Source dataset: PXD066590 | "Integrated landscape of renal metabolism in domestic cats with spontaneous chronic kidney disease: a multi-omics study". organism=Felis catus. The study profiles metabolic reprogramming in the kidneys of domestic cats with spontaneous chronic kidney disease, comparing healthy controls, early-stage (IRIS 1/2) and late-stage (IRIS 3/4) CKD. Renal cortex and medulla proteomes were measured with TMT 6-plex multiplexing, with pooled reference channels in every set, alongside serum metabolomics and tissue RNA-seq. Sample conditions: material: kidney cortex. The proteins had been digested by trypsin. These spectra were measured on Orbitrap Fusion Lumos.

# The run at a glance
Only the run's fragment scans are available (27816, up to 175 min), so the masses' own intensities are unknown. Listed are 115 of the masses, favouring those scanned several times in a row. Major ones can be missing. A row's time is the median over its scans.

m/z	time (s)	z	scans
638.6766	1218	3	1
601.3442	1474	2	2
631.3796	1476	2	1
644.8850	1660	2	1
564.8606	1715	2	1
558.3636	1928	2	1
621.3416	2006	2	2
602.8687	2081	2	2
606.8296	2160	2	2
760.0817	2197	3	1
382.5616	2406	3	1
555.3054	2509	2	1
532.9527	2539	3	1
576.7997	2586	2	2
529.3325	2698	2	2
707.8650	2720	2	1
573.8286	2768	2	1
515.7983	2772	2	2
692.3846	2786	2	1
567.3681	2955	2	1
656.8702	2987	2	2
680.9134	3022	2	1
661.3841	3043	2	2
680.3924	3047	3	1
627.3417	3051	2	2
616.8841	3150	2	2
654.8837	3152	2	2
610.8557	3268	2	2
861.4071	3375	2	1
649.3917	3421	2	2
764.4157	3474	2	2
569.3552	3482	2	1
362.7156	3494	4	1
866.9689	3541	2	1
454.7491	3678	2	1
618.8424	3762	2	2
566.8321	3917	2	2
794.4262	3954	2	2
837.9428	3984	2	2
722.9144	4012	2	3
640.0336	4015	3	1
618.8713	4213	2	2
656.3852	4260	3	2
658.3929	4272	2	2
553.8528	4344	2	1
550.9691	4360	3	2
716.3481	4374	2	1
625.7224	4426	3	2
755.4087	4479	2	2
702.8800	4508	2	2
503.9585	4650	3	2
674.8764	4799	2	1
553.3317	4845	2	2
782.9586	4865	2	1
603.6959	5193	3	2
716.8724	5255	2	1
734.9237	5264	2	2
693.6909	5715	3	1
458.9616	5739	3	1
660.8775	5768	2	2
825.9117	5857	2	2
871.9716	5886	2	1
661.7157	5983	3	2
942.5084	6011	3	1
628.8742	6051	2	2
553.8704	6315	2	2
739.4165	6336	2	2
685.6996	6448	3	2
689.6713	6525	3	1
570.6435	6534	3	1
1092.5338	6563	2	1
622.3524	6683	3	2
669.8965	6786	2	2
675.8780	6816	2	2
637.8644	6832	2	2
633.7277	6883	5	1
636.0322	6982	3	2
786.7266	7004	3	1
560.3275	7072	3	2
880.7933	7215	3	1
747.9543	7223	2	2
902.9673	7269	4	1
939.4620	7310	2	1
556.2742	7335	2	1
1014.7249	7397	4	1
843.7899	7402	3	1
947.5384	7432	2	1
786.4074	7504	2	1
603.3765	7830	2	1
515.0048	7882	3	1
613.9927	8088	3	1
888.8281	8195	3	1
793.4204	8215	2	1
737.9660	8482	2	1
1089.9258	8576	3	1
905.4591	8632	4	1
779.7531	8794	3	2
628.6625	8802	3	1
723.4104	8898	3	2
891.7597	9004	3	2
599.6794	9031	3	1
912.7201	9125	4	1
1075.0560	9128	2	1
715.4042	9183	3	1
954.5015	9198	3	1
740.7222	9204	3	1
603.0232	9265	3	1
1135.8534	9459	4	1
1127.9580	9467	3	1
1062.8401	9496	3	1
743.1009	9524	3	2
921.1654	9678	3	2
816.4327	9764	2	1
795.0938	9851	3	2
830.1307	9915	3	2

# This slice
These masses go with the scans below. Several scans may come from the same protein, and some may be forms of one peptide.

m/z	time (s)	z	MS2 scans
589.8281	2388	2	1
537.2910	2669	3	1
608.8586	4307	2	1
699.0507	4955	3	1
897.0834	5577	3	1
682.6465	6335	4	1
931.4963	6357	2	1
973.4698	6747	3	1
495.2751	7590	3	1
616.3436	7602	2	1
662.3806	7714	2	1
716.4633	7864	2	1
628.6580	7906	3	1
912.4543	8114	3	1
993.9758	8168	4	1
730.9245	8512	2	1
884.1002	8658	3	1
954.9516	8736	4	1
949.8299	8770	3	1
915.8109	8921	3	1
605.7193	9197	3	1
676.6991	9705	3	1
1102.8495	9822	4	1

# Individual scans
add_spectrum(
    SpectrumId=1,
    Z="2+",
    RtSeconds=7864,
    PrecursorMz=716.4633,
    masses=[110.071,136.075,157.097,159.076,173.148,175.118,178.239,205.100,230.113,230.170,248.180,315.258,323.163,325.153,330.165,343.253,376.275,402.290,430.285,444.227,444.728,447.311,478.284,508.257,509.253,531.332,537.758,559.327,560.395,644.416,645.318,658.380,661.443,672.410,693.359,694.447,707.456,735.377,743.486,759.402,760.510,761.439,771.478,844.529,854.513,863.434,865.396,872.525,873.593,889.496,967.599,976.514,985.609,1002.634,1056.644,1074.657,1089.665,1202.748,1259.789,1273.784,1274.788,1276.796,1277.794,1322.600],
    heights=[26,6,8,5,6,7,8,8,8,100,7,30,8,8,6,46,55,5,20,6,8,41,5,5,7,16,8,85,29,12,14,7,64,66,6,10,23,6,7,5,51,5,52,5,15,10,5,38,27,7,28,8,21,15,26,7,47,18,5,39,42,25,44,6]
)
Best candidate: [+229.1629]-LSEIVTLAK[+229.1629] (0.99)
Fragment matches:
tag ion: 230.17
a1: 315.26
internal SEI: 330.17
b1: 343.25
y1: 376.28
a2: 402.29
b2: 430.29
y2: 447.31
a3: 531.33
b3: 559.33
y3: 560.40
y4-NH3: 644.42
y4: 661.44
b4: 672.41
p-H2O++: 707.46
y5-NH3: 743.49
y5: 760.51
b5: 771.48
a6: 844.53
b6-H2O: 854.51
b6: 872.53
y6: 873.59
b7-H2O: 967.60
b7: 985.61
y7: 1002.63
b8: 1056.64
y8: 1089.67

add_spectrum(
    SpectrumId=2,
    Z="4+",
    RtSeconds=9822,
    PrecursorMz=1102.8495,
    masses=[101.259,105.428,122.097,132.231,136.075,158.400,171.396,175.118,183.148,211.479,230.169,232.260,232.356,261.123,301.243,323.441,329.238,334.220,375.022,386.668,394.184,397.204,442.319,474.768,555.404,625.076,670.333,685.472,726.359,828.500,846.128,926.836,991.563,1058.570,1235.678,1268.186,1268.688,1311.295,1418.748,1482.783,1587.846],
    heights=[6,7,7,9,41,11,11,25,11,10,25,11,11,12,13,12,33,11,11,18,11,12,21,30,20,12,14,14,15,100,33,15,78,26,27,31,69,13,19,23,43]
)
Best candidate: [+229.1629]-VILGTDYPFPLGELEPGK[+229.1629]LIESIEEFDAETK[+229.1629]DR (0.90)
Fragment matches:
Y immonium: 136.08
y1: 175.12
tag ion: 230.17
internal YP: 261.12
a1: 301.24
b1: 329.24
internal PLGE: 397.20
b2: 442.32
y6++: 474.77
b3: 555.40
y9++: 670.33
b6: 828.50
b7: 991.56
y24+++: 1058.57
b9: 1235.68
y18++: 1268.19
y18++ isotope: 1268.69

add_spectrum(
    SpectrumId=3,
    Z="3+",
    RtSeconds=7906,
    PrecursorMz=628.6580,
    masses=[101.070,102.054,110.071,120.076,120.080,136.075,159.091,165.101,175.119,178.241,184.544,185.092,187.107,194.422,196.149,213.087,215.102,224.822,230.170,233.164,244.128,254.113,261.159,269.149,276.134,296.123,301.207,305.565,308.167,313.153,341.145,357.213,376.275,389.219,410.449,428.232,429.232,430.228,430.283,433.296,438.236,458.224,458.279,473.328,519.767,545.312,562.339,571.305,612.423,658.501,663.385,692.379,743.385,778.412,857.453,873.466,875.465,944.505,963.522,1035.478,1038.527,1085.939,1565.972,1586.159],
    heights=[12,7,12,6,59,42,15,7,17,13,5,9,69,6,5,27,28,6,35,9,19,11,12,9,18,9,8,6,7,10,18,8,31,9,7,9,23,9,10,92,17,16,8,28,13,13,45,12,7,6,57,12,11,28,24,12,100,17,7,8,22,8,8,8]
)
Best candidate: DVSGVLFQYPDTEGK[+229.1629] (0.99)
Fragment matches:
Q immonium: 101.07
E immonium: 102.05
F immonium: 120.08
Y immonium: 136.08
internal PD-CO: 185.09
a2: 187.11
internal PD: 213.09
b2: 215.10
tag ion: 230.17
internal LF-CO: 233.16
internal VSG: 244.13
internal LF: 261.16
internal FQ: 276.13
b4-H2O: 341.15
internal SGVL: 357.21
y1: 376.28
internal LFQ: 389.22
y6-H2O++: 429.23
a5: 430.23
y2: 433.30
y6++: 438.24
b5: 458.22
y7++: 519.77
y3-NH3: 545.31
y3: 562.34
b6: 571.31
y4: 663.39
y5: 778.41
y6-H2O: 857.45
y6: 875.47
y7: 1038.53

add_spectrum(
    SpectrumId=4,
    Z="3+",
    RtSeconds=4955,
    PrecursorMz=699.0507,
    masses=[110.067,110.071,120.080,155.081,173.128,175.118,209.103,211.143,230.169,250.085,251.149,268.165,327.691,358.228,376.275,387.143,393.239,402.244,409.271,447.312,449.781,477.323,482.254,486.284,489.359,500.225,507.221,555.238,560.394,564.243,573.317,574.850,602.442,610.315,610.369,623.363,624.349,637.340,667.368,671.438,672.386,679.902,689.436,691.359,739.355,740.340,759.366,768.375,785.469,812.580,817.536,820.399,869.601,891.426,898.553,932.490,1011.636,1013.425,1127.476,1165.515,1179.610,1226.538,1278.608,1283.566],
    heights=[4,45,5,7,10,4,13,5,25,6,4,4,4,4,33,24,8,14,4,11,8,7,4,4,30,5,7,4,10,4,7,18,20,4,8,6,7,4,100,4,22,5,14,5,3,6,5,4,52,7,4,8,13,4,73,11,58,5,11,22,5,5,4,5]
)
Best candidate: [+229.1629]-HN[+0.9840]EETGDNVGPLIIK[+229.1629] (0.95)
Fragment matches:
H immonium: 110.07
tag ion: 230.17
internal GPL: 268.17
y1: 376.28
b2: 482.25
y2: 489.36
b7++: 507.22
b8-H2O++: 555.24
b8++: 564.24
y3: 602.44
b4: 740.34
y5: 812.58
y6: 869.60
b7: 1013.43
b8: 1127.48
b9: 1226.54
b10: 1283.57

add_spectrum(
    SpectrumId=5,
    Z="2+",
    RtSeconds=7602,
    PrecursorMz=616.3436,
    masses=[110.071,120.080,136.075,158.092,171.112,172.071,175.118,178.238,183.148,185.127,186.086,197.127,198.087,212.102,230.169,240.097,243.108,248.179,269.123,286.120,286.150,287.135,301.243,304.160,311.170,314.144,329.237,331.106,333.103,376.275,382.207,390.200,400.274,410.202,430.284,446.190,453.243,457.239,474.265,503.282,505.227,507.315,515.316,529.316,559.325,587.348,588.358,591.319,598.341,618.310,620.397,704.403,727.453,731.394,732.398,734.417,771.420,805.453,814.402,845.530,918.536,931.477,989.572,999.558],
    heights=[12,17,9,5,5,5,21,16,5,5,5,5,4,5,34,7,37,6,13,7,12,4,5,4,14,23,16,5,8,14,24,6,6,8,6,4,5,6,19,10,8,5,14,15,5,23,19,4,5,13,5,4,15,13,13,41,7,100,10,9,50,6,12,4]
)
Best candidate: AGNALAFLGLER (0.99)
Fragment matches:
F immonium: 120.08
y1-NH3: 158.09
internal LG: 171.11
internal GN: 172.07
y1: 175.12
internal AL: 185.13
internal NA: 186.09
b3: 243.11
y2-H2O: 286.15
y2-NH3: 287.14
y2: 304.16
b4: 314.14
b5-NH3: 410.20
y4-NH3: 457.24
y4: 474.27
y5: 587.35
y6: 734.42
y7: 805.45
y8: 918.54
y9: 989.57

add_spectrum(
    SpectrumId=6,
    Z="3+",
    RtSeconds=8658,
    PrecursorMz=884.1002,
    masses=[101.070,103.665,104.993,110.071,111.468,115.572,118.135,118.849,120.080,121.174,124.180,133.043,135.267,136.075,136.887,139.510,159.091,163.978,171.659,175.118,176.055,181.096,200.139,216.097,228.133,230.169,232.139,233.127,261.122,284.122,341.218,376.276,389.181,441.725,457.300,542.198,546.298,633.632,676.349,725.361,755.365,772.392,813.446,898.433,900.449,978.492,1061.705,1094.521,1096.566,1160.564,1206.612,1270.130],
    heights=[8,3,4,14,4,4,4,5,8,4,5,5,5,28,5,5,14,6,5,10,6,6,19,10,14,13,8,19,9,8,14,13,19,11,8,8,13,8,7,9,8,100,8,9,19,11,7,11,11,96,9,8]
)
Best candidate: NLLENAGWISQYTPYQPEVSQGR (0.90)
Fragment matches:
Q immonium: 101.07
Y immonium: 136.08
W immonium: 159.09
y1: 175.12
a2: 200.14
internal SQ: 216.10
b2: 228.13
y2: 232.14
internal PY-CO: 233.13
internal PY: 261.12
b3: 341.22
internal PYQ: 389.18
y8-H2O++: 441.73
y5: 546.30
y7-NH3: 755.37
y7: 772.39
b8: 898.43
y8: 900.45
y10: 1160.56

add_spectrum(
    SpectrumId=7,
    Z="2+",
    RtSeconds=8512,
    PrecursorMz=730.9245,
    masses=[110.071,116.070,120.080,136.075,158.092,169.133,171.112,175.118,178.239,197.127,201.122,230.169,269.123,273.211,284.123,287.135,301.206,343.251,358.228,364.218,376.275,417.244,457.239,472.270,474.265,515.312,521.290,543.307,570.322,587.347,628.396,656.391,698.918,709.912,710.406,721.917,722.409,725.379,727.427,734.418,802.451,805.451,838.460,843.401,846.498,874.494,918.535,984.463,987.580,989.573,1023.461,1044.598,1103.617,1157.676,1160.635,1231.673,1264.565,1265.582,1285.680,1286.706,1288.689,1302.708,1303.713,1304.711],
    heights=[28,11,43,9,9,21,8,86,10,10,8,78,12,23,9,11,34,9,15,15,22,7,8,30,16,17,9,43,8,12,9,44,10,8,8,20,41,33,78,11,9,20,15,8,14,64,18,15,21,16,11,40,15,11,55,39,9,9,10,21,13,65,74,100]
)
Relative to scan 5, this peptide measures about 229.16 Da heavier. The peaks in common include scan 5's y1, y4, y5, y6, y7, y8 and y9. Moved by the same mass: that scan's b3 to 472.27, b4 to 543.31.
Best candidate: [+229.1629]-AGNALAFLGLER (0.99)
Fragment matches:
F immonium: 120.08
y1-NH3: 158.09
internal LG: 171.11
y1: 175.12
tag ion: 230.17
a1: 273.21
y2-NH3: 287.14
b1: 301.21
b2: 358.23
y3: 417.24
y4-NH3: 457.24
b3: 472.27
y4: 474.27
a4: 515.31
b4: 543.31
y5-NH3: 570.32
y5: 587.35
a5: 628.40
b5: 656.39
b6-NH3: 710.41
p-H2O++: 721.92
p-NH3++: 722.41
b6: 727.43
y6: 734.42
y7: 805.45
a7: 846.50
b7: 874.49
y8: 918.54
b8: 987.58
y9: 989.57
b9: 1044.60
y10: 1103.62
b10: 1157.68
y11: 1160.64

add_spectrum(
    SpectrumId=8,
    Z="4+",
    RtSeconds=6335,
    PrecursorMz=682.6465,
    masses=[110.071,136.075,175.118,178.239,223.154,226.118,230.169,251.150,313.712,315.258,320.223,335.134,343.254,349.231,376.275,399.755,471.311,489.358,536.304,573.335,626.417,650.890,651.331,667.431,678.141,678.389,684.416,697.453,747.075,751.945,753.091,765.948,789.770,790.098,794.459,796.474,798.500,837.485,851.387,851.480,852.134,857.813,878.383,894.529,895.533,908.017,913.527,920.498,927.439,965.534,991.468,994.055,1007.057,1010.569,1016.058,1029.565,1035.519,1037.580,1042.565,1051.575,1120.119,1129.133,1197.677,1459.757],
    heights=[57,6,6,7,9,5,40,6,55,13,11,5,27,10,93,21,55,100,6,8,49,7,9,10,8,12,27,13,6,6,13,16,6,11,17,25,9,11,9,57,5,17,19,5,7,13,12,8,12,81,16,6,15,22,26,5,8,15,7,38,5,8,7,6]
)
Best candidate: [+229.1629]-IQPVEVDK[+229.1629]YGNIDTAHLK[+229.1629] (0.99)
Fragment matches:
H immonium: 110.07
Y immonium: 136.08
internal HL-CO: 223.15
internal QP: 226.12
tag ion: 230.17
internal HL: 251.15
y3++: 313.71
a1: 315.26
internal YGN: 335.13
b1: 343.25
y4++: 349.23
y1: 376.28
y5++: 399.76
b2: 471.31
y2: 489.36
y11+++: 573.34
y3: 626.42
b4: 667.43
p-H2O++++: 678.14
p-NH3++++: 678.39
b8++: 684.42
y4: 697.45
b16+++: 747.08
y16+++: 753.09
b9++: 765.95
b10++: 794.46
b5: 796.47
y5: 798.50
b11++: 851.48
b12++: 908.02
y6: 913.53
b13++: 965.53
b14-H2O++: 1007.06
b7: 1010.57
b14++: 1016.06
b15-H2O++: 1042.57
b15++: 1051.58
y16++: 1129.13
y9: 1197.68

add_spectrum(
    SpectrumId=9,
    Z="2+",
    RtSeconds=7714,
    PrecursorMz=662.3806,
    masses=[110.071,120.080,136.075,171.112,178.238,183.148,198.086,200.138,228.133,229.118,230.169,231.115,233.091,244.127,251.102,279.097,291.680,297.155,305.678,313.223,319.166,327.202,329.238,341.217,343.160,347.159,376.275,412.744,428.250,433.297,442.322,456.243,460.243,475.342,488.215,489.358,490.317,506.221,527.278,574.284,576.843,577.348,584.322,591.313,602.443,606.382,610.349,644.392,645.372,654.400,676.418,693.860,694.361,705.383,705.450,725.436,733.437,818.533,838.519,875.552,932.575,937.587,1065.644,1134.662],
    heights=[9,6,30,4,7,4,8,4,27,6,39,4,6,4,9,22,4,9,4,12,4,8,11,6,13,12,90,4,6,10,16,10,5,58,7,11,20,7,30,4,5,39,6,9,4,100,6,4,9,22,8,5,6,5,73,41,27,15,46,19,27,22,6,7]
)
Best candidate: YDLGGLVMVK[+229.1629] (0.99)
Fragment matches:
Y immonium: 136.08
internal LG: 171.11
internal LGG: 228.13
internal DL: 229.12
tag ion: 230.17
internal VM: 231.12
a2: 251.10
b2: 279.10
internal GGLV: 327.20
internal LGGL: 341.22
internal DLGG: 343.16
y1: 376.28
y2: 475.34
b5-H2O: 488.22
b5: 506.22
y3: 606.38
y4: 705.45
y5: 818.53
y6: 875.55
y7: 932.58

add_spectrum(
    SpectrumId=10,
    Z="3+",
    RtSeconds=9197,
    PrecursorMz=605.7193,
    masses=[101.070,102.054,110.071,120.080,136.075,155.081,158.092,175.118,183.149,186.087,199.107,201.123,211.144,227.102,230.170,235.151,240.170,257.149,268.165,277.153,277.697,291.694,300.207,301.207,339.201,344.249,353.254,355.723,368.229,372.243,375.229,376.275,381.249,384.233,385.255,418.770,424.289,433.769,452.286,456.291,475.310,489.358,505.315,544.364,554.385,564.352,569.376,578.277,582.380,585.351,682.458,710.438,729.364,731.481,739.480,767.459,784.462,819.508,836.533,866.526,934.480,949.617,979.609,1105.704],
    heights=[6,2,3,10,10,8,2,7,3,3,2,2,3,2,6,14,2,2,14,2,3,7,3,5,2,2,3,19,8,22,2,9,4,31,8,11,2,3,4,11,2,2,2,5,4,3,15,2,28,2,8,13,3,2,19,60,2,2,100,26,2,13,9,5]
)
Best candidate: [+229.1629]-AAPLQGVLPGLLAPLR (0.99)
Fragment matches:
Q immonium: 101.07
internal PG: 155.08
y1-NH3: 158.09
y1: 175.12
internal PL-CO: 183.15
internal QG: 186.09
internal PL: 211.14
tag ion: 230.17
internal LPG: 268.17
b1: 301.21
internal PLQ: 339.20
a2: 344.25
y3-NH3: 368.23
b2: 372.24
internal LPGL: 381.25
y3: 385.26
y8++: 418.77
internal PGLLA: 452.29
y4: 456.29
y9++: 475.31
a4: 554.39
y5: 569.38
b4: 582.38
y6: 682.46
b5: 710.44
y7: 739.48
b6: 767.46
y8-NH3: 819.51
y8: 836.53
b7: 866.53
y9: 949.62
b8: 979.61
y11: 1105.70

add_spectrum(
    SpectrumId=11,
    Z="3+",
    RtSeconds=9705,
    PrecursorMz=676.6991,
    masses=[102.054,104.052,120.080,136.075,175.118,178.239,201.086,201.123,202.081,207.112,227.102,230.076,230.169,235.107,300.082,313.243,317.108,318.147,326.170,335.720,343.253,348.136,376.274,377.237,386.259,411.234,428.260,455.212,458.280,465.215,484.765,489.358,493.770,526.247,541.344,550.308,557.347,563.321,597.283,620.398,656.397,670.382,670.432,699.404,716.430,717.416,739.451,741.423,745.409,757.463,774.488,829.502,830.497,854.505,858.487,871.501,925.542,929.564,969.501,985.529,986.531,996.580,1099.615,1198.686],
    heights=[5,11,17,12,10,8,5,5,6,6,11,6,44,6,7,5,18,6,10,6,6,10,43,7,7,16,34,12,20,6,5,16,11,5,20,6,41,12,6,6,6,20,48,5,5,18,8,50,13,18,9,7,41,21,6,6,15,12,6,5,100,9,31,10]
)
Best candidate: FSMVLPEVEAALAEIPGVR (0.99)
Fragment matches:
E immonium: 102.05
M immonium: 104.05
F immonium: 120.08
y1: 175.12
a2: 207.11
b2: 235.11
internal SMV: 318.15
internal PEV: 326.17
b3-H2O: 348.14
y4-NH3: 411.23
y4: 428.26
internal PEVE: 455.21
b4: 465.22
internal PEVEA: 526.25
y5: 541.34
internal PEVEAA: 597.28
y6: 670.38
y7: 741.42
y8: 854.51
y9: 925.54
y10: 996.58

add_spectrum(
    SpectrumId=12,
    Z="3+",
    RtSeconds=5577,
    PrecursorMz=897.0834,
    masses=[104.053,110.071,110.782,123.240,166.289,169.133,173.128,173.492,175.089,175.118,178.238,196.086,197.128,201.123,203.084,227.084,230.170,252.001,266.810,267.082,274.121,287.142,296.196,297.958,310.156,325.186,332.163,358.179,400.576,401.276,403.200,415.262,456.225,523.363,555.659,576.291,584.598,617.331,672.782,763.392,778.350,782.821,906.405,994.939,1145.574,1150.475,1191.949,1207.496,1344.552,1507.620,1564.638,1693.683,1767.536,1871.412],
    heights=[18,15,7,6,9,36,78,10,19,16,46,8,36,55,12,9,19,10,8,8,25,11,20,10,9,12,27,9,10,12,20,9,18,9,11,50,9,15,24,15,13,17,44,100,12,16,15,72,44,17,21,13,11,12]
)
Best candidate: SIMAAAGVPVVEGYHGEDQSDQC[+57.0215]LR (0.99)
Fragment matches:
M immonium: 104.05
H immonium: 110.07
internal VP-CO: 169.13
a2: 173.13
internal MA-CO: 175.09
y1: 175.12
internal VP: 197.13
b2: 201.12
internal MA: 203.08
internal C[+57.0215]L: 274.12
internal VPV: 296.20
internal AGVP: 325.19
b3: 332.16
b4: 403.20
b5-H2O: 456.23
y4: 576.29
y11++: 672.78
y6: 778.35
y13++: 782.82
y7: 906.41
y17++: 994.94
y9: 1150.48
y10: 1207.50
y11: 1344.55
y12: 1507.62
y13: 1564.64
y14: 1693.68

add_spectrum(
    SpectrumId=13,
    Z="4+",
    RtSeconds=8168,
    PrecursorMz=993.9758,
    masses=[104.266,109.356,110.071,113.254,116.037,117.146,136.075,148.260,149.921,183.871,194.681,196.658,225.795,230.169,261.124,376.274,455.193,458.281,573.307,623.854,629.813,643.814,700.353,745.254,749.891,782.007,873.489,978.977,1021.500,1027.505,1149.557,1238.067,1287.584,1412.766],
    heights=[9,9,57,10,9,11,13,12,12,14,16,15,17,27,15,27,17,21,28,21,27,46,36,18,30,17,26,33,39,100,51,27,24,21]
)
Best candidate: [+229.1629]-IDDIYGDQHLVC[+57.0215]TC[+57.0215]PPMEVYESPFSEEK[+229.1629]R (0.90)
Fragment matches:
H immonium: 110.07
Y immonium: 136.08
tag ion: 230.17
internal PPME: 455.19
b2: 458.28
b3: 573.31
b9++: 643.81
b10++: 700.35
b11++: 749.89
y14++: 978.98
b7: 1021.50
y15++: 1027.51
b8: 1149.56
y18++: 1238.07
y19++: 1287.58

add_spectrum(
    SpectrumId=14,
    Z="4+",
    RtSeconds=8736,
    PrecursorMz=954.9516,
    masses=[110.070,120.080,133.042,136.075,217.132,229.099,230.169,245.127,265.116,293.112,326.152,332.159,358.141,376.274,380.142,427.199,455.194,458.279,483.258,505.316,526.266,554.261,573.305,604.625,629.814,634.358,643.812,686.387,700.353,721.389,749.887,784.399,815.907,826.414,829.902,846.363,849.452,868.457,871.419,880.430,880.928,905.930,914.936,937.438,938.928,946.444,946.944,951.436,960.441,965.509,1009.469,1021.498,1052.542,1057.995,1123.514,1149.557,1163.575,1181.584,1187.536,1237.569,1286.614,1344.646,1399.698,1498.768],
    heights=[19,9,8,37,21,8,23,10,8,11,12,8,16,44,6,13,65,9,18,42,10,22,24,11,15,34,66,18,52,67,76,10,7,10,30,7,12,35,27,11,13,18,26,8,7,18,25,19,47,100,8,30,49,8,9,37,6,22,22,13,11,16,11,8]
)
Relative to scan 13, the neutral mass is about 156.10 Da lighter. Shared peaks include scan 13's b2, b3, b7, b8, b9++, b10++ and b11++.
Best candidate: [+229.1629]-IDDIYGDQHLVC[+57.0215]TC[+57.0215]PPMEVYESPFSEEK[+229.1629] (0.99)
Fragment matches:
H immonium: 110.07
F immonium: 120.08
C(cam) immonium: 133.04
Y immonium: 136.08
internal PF-CO: 217.13
internal PM: 229.10
tag ion: 230.17
internal PF: 245.13
internal YE-CO: 265.12
internal YE: 293.11
internal PPM: 326.15
internal SPF: 332.16
internal PME: 358.14
y1: 376.27
internal YES: 380.14
internal PPME: 455.19
b2: 458.28
y6++: 483.26
y2: 505.32
internal PPMEV: 554.26
b3: 573.31
y3: 634.36
b9++: 643.81
b4: 686.39
b10++: 700.35
y4: 721.39
b11++: 749.89
b12++: 829.90
b5: 849.45
y5: 868.46
b13-H2O++: 871.42
b13++: 880.43
b13++ isotope: 880.93
b14-H2O++: 951.44
b14++: 960.44
y6: 965.51
b7: 1021.50
y7: 1052.54
b8: 1149.56
y8-H2O: 1163.58
y8: 1181.58
b18++: 1187.54
b9: 1286.61
y9: 1344.65
b10: 1399.70
b11: 1498.77

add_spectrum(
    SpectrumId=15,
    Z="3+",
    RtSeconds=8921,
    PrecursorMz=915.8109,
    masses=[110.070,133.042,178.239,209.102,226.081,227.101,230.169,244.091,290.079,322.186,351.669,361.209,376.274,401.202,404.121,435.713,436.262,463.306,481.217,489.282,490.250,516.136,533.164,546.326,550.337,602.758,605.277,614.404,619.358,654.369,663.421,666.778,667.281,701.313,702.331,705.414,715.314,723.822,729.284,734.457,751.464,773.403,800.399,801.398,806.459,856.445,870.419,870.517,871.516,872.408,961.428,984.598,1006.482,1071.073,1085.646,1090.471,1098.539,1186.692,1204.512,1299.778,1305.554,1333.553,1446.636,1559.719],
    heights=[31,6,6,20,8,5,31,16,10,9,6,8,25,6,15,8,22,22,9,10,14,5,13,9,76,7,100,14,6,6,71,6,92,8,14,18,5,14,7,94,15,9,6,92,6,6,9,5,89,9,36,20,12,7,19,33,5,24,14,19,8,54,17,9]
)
Best candidate: [+229.1629]-MEDPVC[+57.0215]ENEILTTLHAISSK[+229.1629] (0.99)
Fragment matches:
H immonium: 110.07
C(cam) immonium: 133.04
internal HA: 209.10
internal EN-H2O: 226.08
tag ion: 230.17
internal EN: 244.09
internal C[+57.0215]E: 290.08
internal LHA: 322.19
b1: 361.21
y1: 376.27
internal C[+57.0215]EN: 404.12
y6++: 436.26
y2: 463.31
b2: 490.25
internal C[+57.0215]ENE: 533.16
y3: 550.34
b3: 605.28
y4: 663.42
b4: 702.33
internal PVC[+57.0215]ENE: 729.28
y5: 734.46
a5: 773.40
b5: 801.40
y6: 871.52
b6: 961.43
y7: 984.60
b15++: 1006.48
y17++: 1071.07
y8: 1085.65
b7: 1090.47
b17++: 1098.54
y9: 1186.69
b8: 1204.51
y10: 1299.78
a9: 1305.55
b9: 1333.55
b10: 1446.64
b11: 1559.72

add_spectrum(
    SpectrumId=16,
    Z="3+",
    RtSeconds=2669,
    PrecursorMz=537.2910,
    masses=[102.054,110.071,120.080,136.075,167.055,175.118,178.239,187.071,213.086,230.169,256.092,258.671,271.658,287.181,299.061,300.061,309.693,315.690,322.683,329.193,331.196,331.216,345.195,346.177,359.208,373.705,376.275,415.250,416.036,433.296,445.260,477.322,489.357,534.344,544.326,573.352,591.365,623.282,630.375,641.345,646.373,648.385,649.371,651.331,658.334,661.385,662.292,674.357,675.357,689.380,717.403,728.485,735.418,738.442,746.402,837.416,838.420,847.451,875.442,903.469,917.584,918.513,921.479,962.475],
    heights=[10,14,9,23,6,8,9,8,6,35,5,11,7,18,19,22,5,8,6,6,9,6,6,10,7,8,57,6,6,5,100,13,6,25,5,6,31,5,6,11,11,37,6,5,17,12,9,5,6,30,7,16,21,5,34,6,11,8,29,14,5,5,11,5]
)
Best candidate: [+229.1629]-TNPFGESGGGTK[+229.1629] (0.99)
Fragment matches:
E immonium: 102.05
F immonium: 120.08
internal GE: 187.07
tag ion: 230.17
y3-H2O++: 258.67
y4-H2O++: 287.18
y5-H2O++: 315.69
b1: 331.22
y6-H2O++: 359.21
y1: 376.28
b2: 445.26
y2: 477.32
y3: 534.34
y4-H2O: 573.35
y4: 591.37
y5-H2O: 630.38
y5: 648.39
a4: 661.39
b4: 689.38
y6-H2O: 717.40
y6: 735.42
b5: 746.40
a6: 847.45
b6: 875.44
y8-H2O: 903.47
y8: 921.48
b7: 962.48

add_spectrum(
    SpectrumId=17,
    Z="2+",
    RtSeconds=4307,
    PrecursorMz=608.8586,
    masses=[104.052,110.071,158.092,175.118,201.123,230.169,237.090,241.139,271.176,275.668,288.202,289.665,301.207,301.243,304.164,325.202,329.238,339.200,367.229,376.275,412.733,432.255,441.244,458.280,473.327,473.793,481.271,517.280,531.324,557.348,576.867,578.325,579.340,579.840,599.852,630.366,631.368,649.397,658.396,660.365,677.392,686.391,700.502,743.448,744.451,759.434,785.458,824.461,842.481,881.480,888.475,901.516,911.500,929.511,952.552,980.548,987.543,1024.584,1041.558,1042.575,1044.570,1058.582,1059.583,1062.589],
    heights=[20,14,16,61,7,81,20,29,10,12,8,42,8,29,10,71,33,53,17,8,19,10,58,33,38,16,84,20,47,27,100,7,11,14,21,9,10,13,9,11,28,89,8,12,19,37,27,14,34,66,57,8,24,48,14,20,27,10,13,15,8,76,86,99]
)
Best candidate: [+229.1629]-VEVEVGSLR (0.99)
Fragment matches:
y1-NH3: 158.09
y1: 175.12
tag ion: 230.17
y2-NH3: 271.18
y2: 288.20
a1: 301.24
b1: 329.24
y4: 432.26
b2: 458.28
y5: 531.32
b3: 557.35
p-H2O++: 599.85
a4: 658.40
y6: 660.37
b4: 686.39
y7: 759.43
b5: 785.46
b6-H2O: 824.46
b6: 842.48
y8: 888.48
a7: 901.52
b7-H2O: 911.50
b7: 929.51
b8-H2O: 1024.58
Further peaks fit a co-eluting peptide: [+229.1629]-HNPVFGVMS/2 at m/z 608.82, with y2 237.09, b2 481.27, b3 578.33, b4 677.39, b6 881.48, b7 980.55

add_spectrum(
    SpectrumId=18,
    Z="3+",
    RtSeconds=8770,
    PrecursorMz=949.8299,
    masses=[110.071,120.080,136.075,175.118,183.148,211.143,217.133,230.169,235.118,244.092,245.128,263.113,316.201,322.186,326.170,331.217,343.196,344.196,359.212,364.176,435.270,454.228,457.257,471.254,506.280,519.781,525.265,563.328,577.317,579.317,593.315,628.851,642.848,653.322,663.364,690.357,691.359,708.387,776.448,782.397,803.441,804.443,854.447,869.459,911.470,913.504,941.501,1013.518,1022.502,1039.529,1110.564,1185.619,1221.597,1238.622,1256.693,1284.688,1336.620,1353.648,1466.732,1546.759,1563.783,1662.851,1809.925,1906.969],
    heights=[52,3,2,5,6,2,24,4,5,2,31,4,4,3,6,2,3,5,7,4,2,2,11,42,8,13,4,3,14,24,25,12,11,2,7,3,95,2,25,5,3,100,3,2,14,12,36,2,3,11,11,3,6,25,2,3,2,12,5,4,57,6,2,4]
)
Best candidate: [+229.1629]-EFANIHPFVPLDQAQGYQQLFR (0.99)
Fragment matches:
H immonium: 110.07
F immonium: 120.08
Y immonium: 136.08
y1: 175.12
internal PL-CO: 183.15
internal PL: 211.14
internal PF-CO: 217.13
tag ion: 230.17
internal HP: 235.12
internal DQ: 244.09
internal PF: 245.13
y2: 322.19
internal PLD: 326.17
a1: 331.22
internal PFV: 344.20
b1: 359.21
y3: 435.27
internal PLDQ: 454.23
b6++: 471.25
b2: 506.28
b7++: 519.78
internal PLDQA: 525.27
y4: 563.33
b3: 577.32
b8++: 593.32
b9++: 642.85
internal PLDQAQ: 653.32
a4: 663.36
b4: 691.36
a5: 776.45
y13++: 782.40
b5: 804.44
y6: 854.45
b13++: 869.46
y7: 911.47
a6: 913.50
b6: 941.50
y17-H2O++: 1013.52
y8-NH3: 1022.50
y8: 1039.53
y9: 1110.56
b8: 1185.62
y10-NH3: 1221.60
y10: 1238.62
a9: 1256.69
b9: 1284.69
y11-NH3: 1336.62
y11: 1353.65
y12: 1466.73
y13-NH3: 1546.76
y13: 1563.78
y14: 1662.85
y15: 1809.93
y16: 1906.97

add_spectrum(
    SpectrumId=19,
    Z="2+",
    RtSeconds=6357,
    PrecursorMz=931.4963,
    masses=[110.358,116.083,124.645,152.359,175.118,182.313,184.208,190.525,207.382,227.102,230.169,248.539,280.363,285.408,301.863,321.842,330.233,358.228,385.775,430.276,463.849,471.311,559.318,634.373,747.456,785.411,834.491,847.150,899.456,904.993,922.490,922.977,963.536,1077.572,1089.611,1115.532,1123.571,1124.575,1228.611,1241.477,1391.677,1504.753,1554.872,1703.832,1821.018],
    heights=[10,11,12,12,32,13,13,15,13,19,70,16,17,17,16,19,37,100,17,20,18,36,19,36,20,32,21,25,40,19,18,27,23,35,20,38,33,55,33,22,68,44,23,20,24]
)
Best candidate: [+229.1629]-QIYLSENPEEIAAR (0.99)
Fragment matches:
y1: 175.12
internal PE: 227.10
tag ion: 230.17
a1: 330.23
b1: 358.23
y4: 430.28
b2: 471.31
y5: 559.32
b3: 634.37
b4: 747.46
y7: 785.41
b5: 834.49
y8: 899.46
p-H2O++: 922.49
p-NH3++: 922.98
b6: 963.54
b7: 1077.57
y10: 1115.53
y11: 1228.61
y12: 1391.68
y13: 1504.75

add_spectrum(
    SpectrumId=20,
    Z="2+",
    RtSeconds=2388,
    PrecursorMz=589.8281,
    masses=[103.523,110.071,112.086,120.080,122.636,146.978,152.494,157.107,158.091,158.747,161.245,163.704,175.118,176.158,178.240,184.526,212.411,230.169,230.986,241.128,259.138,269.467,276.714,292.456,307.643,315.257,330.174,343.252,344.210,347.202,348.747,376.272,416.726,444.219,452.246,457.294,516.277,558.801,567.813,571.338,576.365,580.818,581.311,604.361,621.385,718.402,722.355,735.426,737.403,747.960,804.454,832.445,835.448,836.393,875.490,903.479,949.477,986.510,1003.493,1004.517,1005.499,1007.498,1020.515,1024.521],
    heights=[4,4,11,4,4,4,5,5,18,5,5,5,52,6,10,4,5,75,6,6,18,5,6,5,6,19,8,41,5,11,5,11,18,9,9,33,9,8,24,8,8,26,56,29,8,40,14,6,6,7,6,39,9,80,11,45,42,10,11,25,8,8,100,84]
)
Best candidate: [+229.1629]-INFNNATR (0.99)
Fragment matches:
R-NH3 immonium: 112.09
F immonium: 120.08
y1-H2O: 157.11
y1-NH3: 158.09
y1: 175.12
tag ion: 230.17
y2-NH3: 259.14
a1: 315.26
y3-NH3: 330.17
b1: 343.25
y3: 347.20
y4-NH3: 444.22
b2: 457.29
a3: 576.37
p-H2O++: 580.82
p-NH3++: 581.31
b3: 604.36
b4: 718.40
y6: 722.36
a5: 804.45
b5: 832.45
y7: 836.39
a6: 875.49
b6: 903.48
b7-H2O: 986.51

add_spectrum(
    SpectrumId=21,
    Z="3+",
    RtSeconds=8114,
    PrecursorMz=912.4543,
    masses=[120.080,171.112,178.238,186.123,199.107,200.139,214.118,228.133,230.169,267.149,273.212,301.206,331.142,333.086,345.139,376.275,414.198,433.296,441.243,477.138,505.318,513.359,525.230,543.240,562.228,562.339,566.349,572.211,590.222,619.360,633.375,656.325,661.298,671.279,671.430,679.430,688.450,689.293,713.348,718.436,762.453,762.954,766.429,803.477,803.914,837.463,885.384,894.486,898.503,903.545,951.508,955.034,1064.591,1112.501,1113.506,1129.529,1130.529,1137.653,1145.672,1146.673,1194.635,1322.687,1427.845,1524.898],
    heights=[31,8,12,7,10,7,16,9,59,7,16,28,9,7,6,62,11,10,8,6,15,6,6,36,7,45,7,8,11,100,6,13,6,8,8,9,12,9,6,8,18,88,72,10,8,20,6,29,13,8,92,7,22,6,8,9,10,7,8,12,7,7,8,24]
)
Best candidate: GSDC[+57.0215]GIVNVNIPTSGAEIGGAFGGEK[+229.1629] (0.99)
Fragment matches:
F immonium: 120.08
internal GI: 171.11
internal VN-CO: 186.12
internal PT: 199.11
internal NI-CO: 200.14
internal VN: 214.12
internal NI: 228.13
tag ion: 230.17
internal C[+57.0215]GI: 331.14
internal DC[+57.0215]G: 333.09
internal SGAE: 345.14
y1: 376.28
internal PTSGA: 414.20
internal NVNI: 441.24
b5: 477.14
y2: 505.32
internal PTSGAE: 543.24
a6: 562.23
y3: 562.34
b6-H2O: 572.21
b6: 590.22
y4: 619.36
a7: 661.30
b7-H2O: 671.28
b7: 689.29
y5: 766.43
y15++: 803.91
y6: 837.46
b9-NH3: 885.38
y7: 894.49
y8: 951.51
y9: 1064.59
b11-NH3: 1112.50
b11-NH3 isotope: 1113.51
b11: 1129.53
b11 isotope: 1130.53

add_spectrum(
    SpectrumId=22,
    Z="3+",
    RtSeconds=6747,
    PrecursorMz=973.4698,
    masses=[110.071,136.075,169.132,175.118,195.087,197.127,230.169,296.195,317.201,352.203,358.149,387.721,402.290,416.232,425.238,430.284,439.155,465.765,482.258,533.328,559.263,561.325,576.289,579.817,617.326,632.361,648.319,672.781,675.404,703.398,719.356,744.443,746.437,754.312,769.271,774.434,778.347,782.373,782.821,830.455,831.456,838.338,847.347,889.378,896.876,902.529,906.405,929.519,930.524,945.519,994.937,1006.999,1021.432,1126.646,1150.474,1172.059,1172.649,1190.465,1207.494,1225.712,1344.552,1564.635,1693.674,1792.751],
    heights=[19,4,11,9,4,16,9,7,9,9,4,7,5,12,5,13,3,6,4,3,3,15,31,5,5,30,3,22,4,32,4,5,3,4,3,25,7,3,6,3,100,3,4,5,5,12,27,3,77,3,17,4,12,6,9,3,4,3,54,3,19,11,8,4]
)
Relative to scan 12, this peptide measures about 229.16 Da heavier. Shared peaks include that scan's y9, y10, y11, y11++, y13, y13++, y14 and y17++. Moved by the same mass: that scan's b2 to 430.28, b3 to 561.33, b4 to 632.36.
Best candidate: [+229.1629]-SIMAAAGVPVVEGYHGEDQSDQC[+57.0215]LR (0.99)
Fragment matches:
H immonium: 110.07
Y immonium: 136.08
internal VP-CO: 169.13
y1: 175.12
internal HG: 195.09
internal VP: 197.13
tag ion: 230.17
internal VPV: 296.20
b1: 317.20
internal GYH: 358.15
a2: 402.29
internal PVVE: 425.24
b2: 430.28
internal HGED: 439.16
internal PVVEG: 482.26
a3: 533.33
y4-NH3: 559.26
b3: 561.33
y4: 576.29
b4: 632.36
y11++: 672.78
a5: 675.40
b5: 703.40
a6: 746.44
y12++: 754.31
b6: 774.43
y6: 778.35
y13++: 782.82
b7: 831.46
y14-H2O++: 838.34
y14++: 847.35
y7-NH3: 889.38
y15++: 896.88
a8: 902.53
y7: 906.41
b8: 930.52
y17++: 994.94
b18++: 1007.00
y8: 1021.43
b10: 1126.65
y9: 1150.47
b21++: 1172.06
y10-NH3: 1190.47
y10: 1207.49
b11: 1225.71
y11: 1344.55
y13: 1564.64
y14: 1693.67
y15: 1792.75

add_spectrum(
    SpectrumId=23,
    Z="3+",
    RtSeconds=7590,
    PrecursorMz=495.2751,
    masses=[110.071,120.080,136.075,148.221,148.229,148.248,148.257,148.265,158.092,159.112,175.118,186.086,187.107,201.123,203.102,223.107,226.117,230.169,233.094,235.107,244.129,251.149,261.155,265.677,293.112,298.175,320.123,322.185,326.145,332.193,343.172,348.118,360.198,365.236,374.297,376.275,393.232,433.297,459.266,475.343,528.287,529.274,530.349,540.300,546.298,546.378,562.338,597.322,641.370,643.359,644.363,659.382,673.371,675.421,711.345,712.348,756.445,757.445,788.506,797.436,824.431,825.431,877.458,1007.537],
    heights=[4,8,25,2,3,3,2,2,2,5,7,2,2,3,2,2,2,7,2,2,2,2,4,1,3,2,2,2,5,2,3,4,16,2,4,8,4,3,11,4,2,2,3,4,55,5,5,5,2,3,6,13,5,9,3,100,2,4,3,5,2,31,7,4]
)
Best candidate: [+229.1629]-YFGDIISVGQR (0.99)
Fragment matches:
F immonium: 120.08
Y immonium: 136.08
y1-NH3: 158.09
internal SV-CO: 159.11
y1: 175.12
internal GQ: 186.09
internal SV: 187.11
internal IS: 201.12
internal SVG-H2O: 226.12
tag ion: 230.17
internal SVG: 244.13
internal FGD: 320.12
y3-NH3: 343.17
y3: 360.20
a1: 365.24
b1: 393.23
y4: 459.27
y5-H2O: 528.29
y5-NH3: 529.27
b2: 540.30
y5: 546.30
b3: 597.32
y6-H2O: 641.37
y6: 659.38
b4: 712.35
a5: 797.44
b5: 825.43
b7-H2O: 1007.54

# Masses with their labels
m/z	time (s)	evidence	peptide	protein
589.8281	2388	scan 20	[+229.1629]-INFNNATR	BBOX1
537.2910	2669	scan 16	[+229.1629]-TNPFGESGGGTK[+229.1629]	APPL1
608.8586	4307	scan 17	[+229.1629]-VEVEVGSLR	QPRT
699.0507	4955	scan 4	[+229.1629]-HN[+0.9840]EETGDNVGPLIIK[+229.1629]	CISD1
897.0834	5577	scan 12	SIMAAAGVPVVEGYHGEDQSDQC[+57.0215]LR	MCCC1
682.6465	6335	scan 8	[+229.1629]-IQPVEVDK[+229.1629]YGNIDTAHLK[+229.1629]	GLDC
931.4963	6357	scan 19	[+229.1629]-QIYLSENPEEIAAR	APPL1
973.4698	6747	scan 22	[+229.1629]-SIMAAAGVPVVEGYHGEDQSDQC[+57.0215]LR	MCCC1
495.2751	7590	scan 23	[+229.1629]-YFGDIISVGQR	ISOC1
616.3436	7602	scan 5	AGNALAFLGLER	ACMSD
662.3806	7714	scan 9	YDLGGLVMVK[+229.1629]	QPRT
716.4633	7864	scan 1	[+229.1629]-LSEIVTLAK[+229.1629]	SUCLA2
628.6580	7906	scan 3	DVSGVLFQYPDTEGK[+229.1629]	GLDC
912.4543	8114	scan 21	GSDC[+57.0215]GIVNVNIPTSGAEIGGAFGGEK[+229.1629]	ALDH7A1
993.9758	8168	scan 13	[+229.1629]-IDDIYGDQHLVC[+57.0215]TC[+57.0215]PPMEVYESPFSEEK[+229.1629]R	GLDC
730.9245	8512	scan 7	[+229.1629]-AGNALAFLGLER	ACMSD
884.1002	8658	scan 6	NLLENAGWISQYTPYQPEVSQGR	GLDC
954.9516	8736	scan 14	[+229.1629]-IDDIYGDQHLVC[+57.0215]TC[+57.0215]PPMEVYESPFSEEK[+229.1629]	GLDC
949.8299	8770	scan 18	[+229.1629]-EFANIHPFVPLDQAQGYQQLFR	GLDC
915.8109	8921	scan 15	[+229.1629]-MEDPVC[+57.0215]ENEILTTLHAISSK[+229.1629]	GLDC
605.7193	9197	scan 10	[+229.1629]-AAPLQGVLPGLLAPLR	COL6A3
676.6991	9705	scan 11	FSMVLPEVEAALAEIPGVR	ISOC1
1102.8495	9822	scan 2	[+229.1629]-VILGTDYPFPLGELEPGK[+229.1629]LIESIEEFDAETK[+229.1629]DR	ACMSD

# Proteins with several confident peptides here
- Scans 2, 5 and 7: 2 peptides of 2-amino-3-carboxymuconate-6-semialdehyde decarboxylase (ACMSD, A0ABI7Y5Y0). These scans cover residues 286-318 and 321-332 of its 336 residues.
- Scans 3, 6, 8, 13, 14, 15 and 18: 7 peptides of Glycine cleavage system P protein (GLDC, A0ABI7X759). These scans cover residues 106-125, 149-171, 257-271, 574-595, 664-681 and 988-1016 of its 1019 residues.
- Scans 9 and 17: 2 peptides of Nicotinate-nucleotide pyrophosphorylase [carboxylating] (QPRT, A0ABI8AAB2). These scans cover residues 167-176 and 203-211 of its 304 residues.
- Scans 11 and 23: 2 peptides of Isochorismatase domain-containing protein 1 (ISOC1, A0ABI7Y884). These scans cover residues 130-140 and 183-201 of its 296 residues.
- Scans 16 and 19: 2 peptides of Adaptor protein, phosphotyrosine interacting with PH domain and leucine zipper 1 (APPL1, A0ABI7ZPM7). These scans cover residues 376-389 and 478-489 of its 725 residues.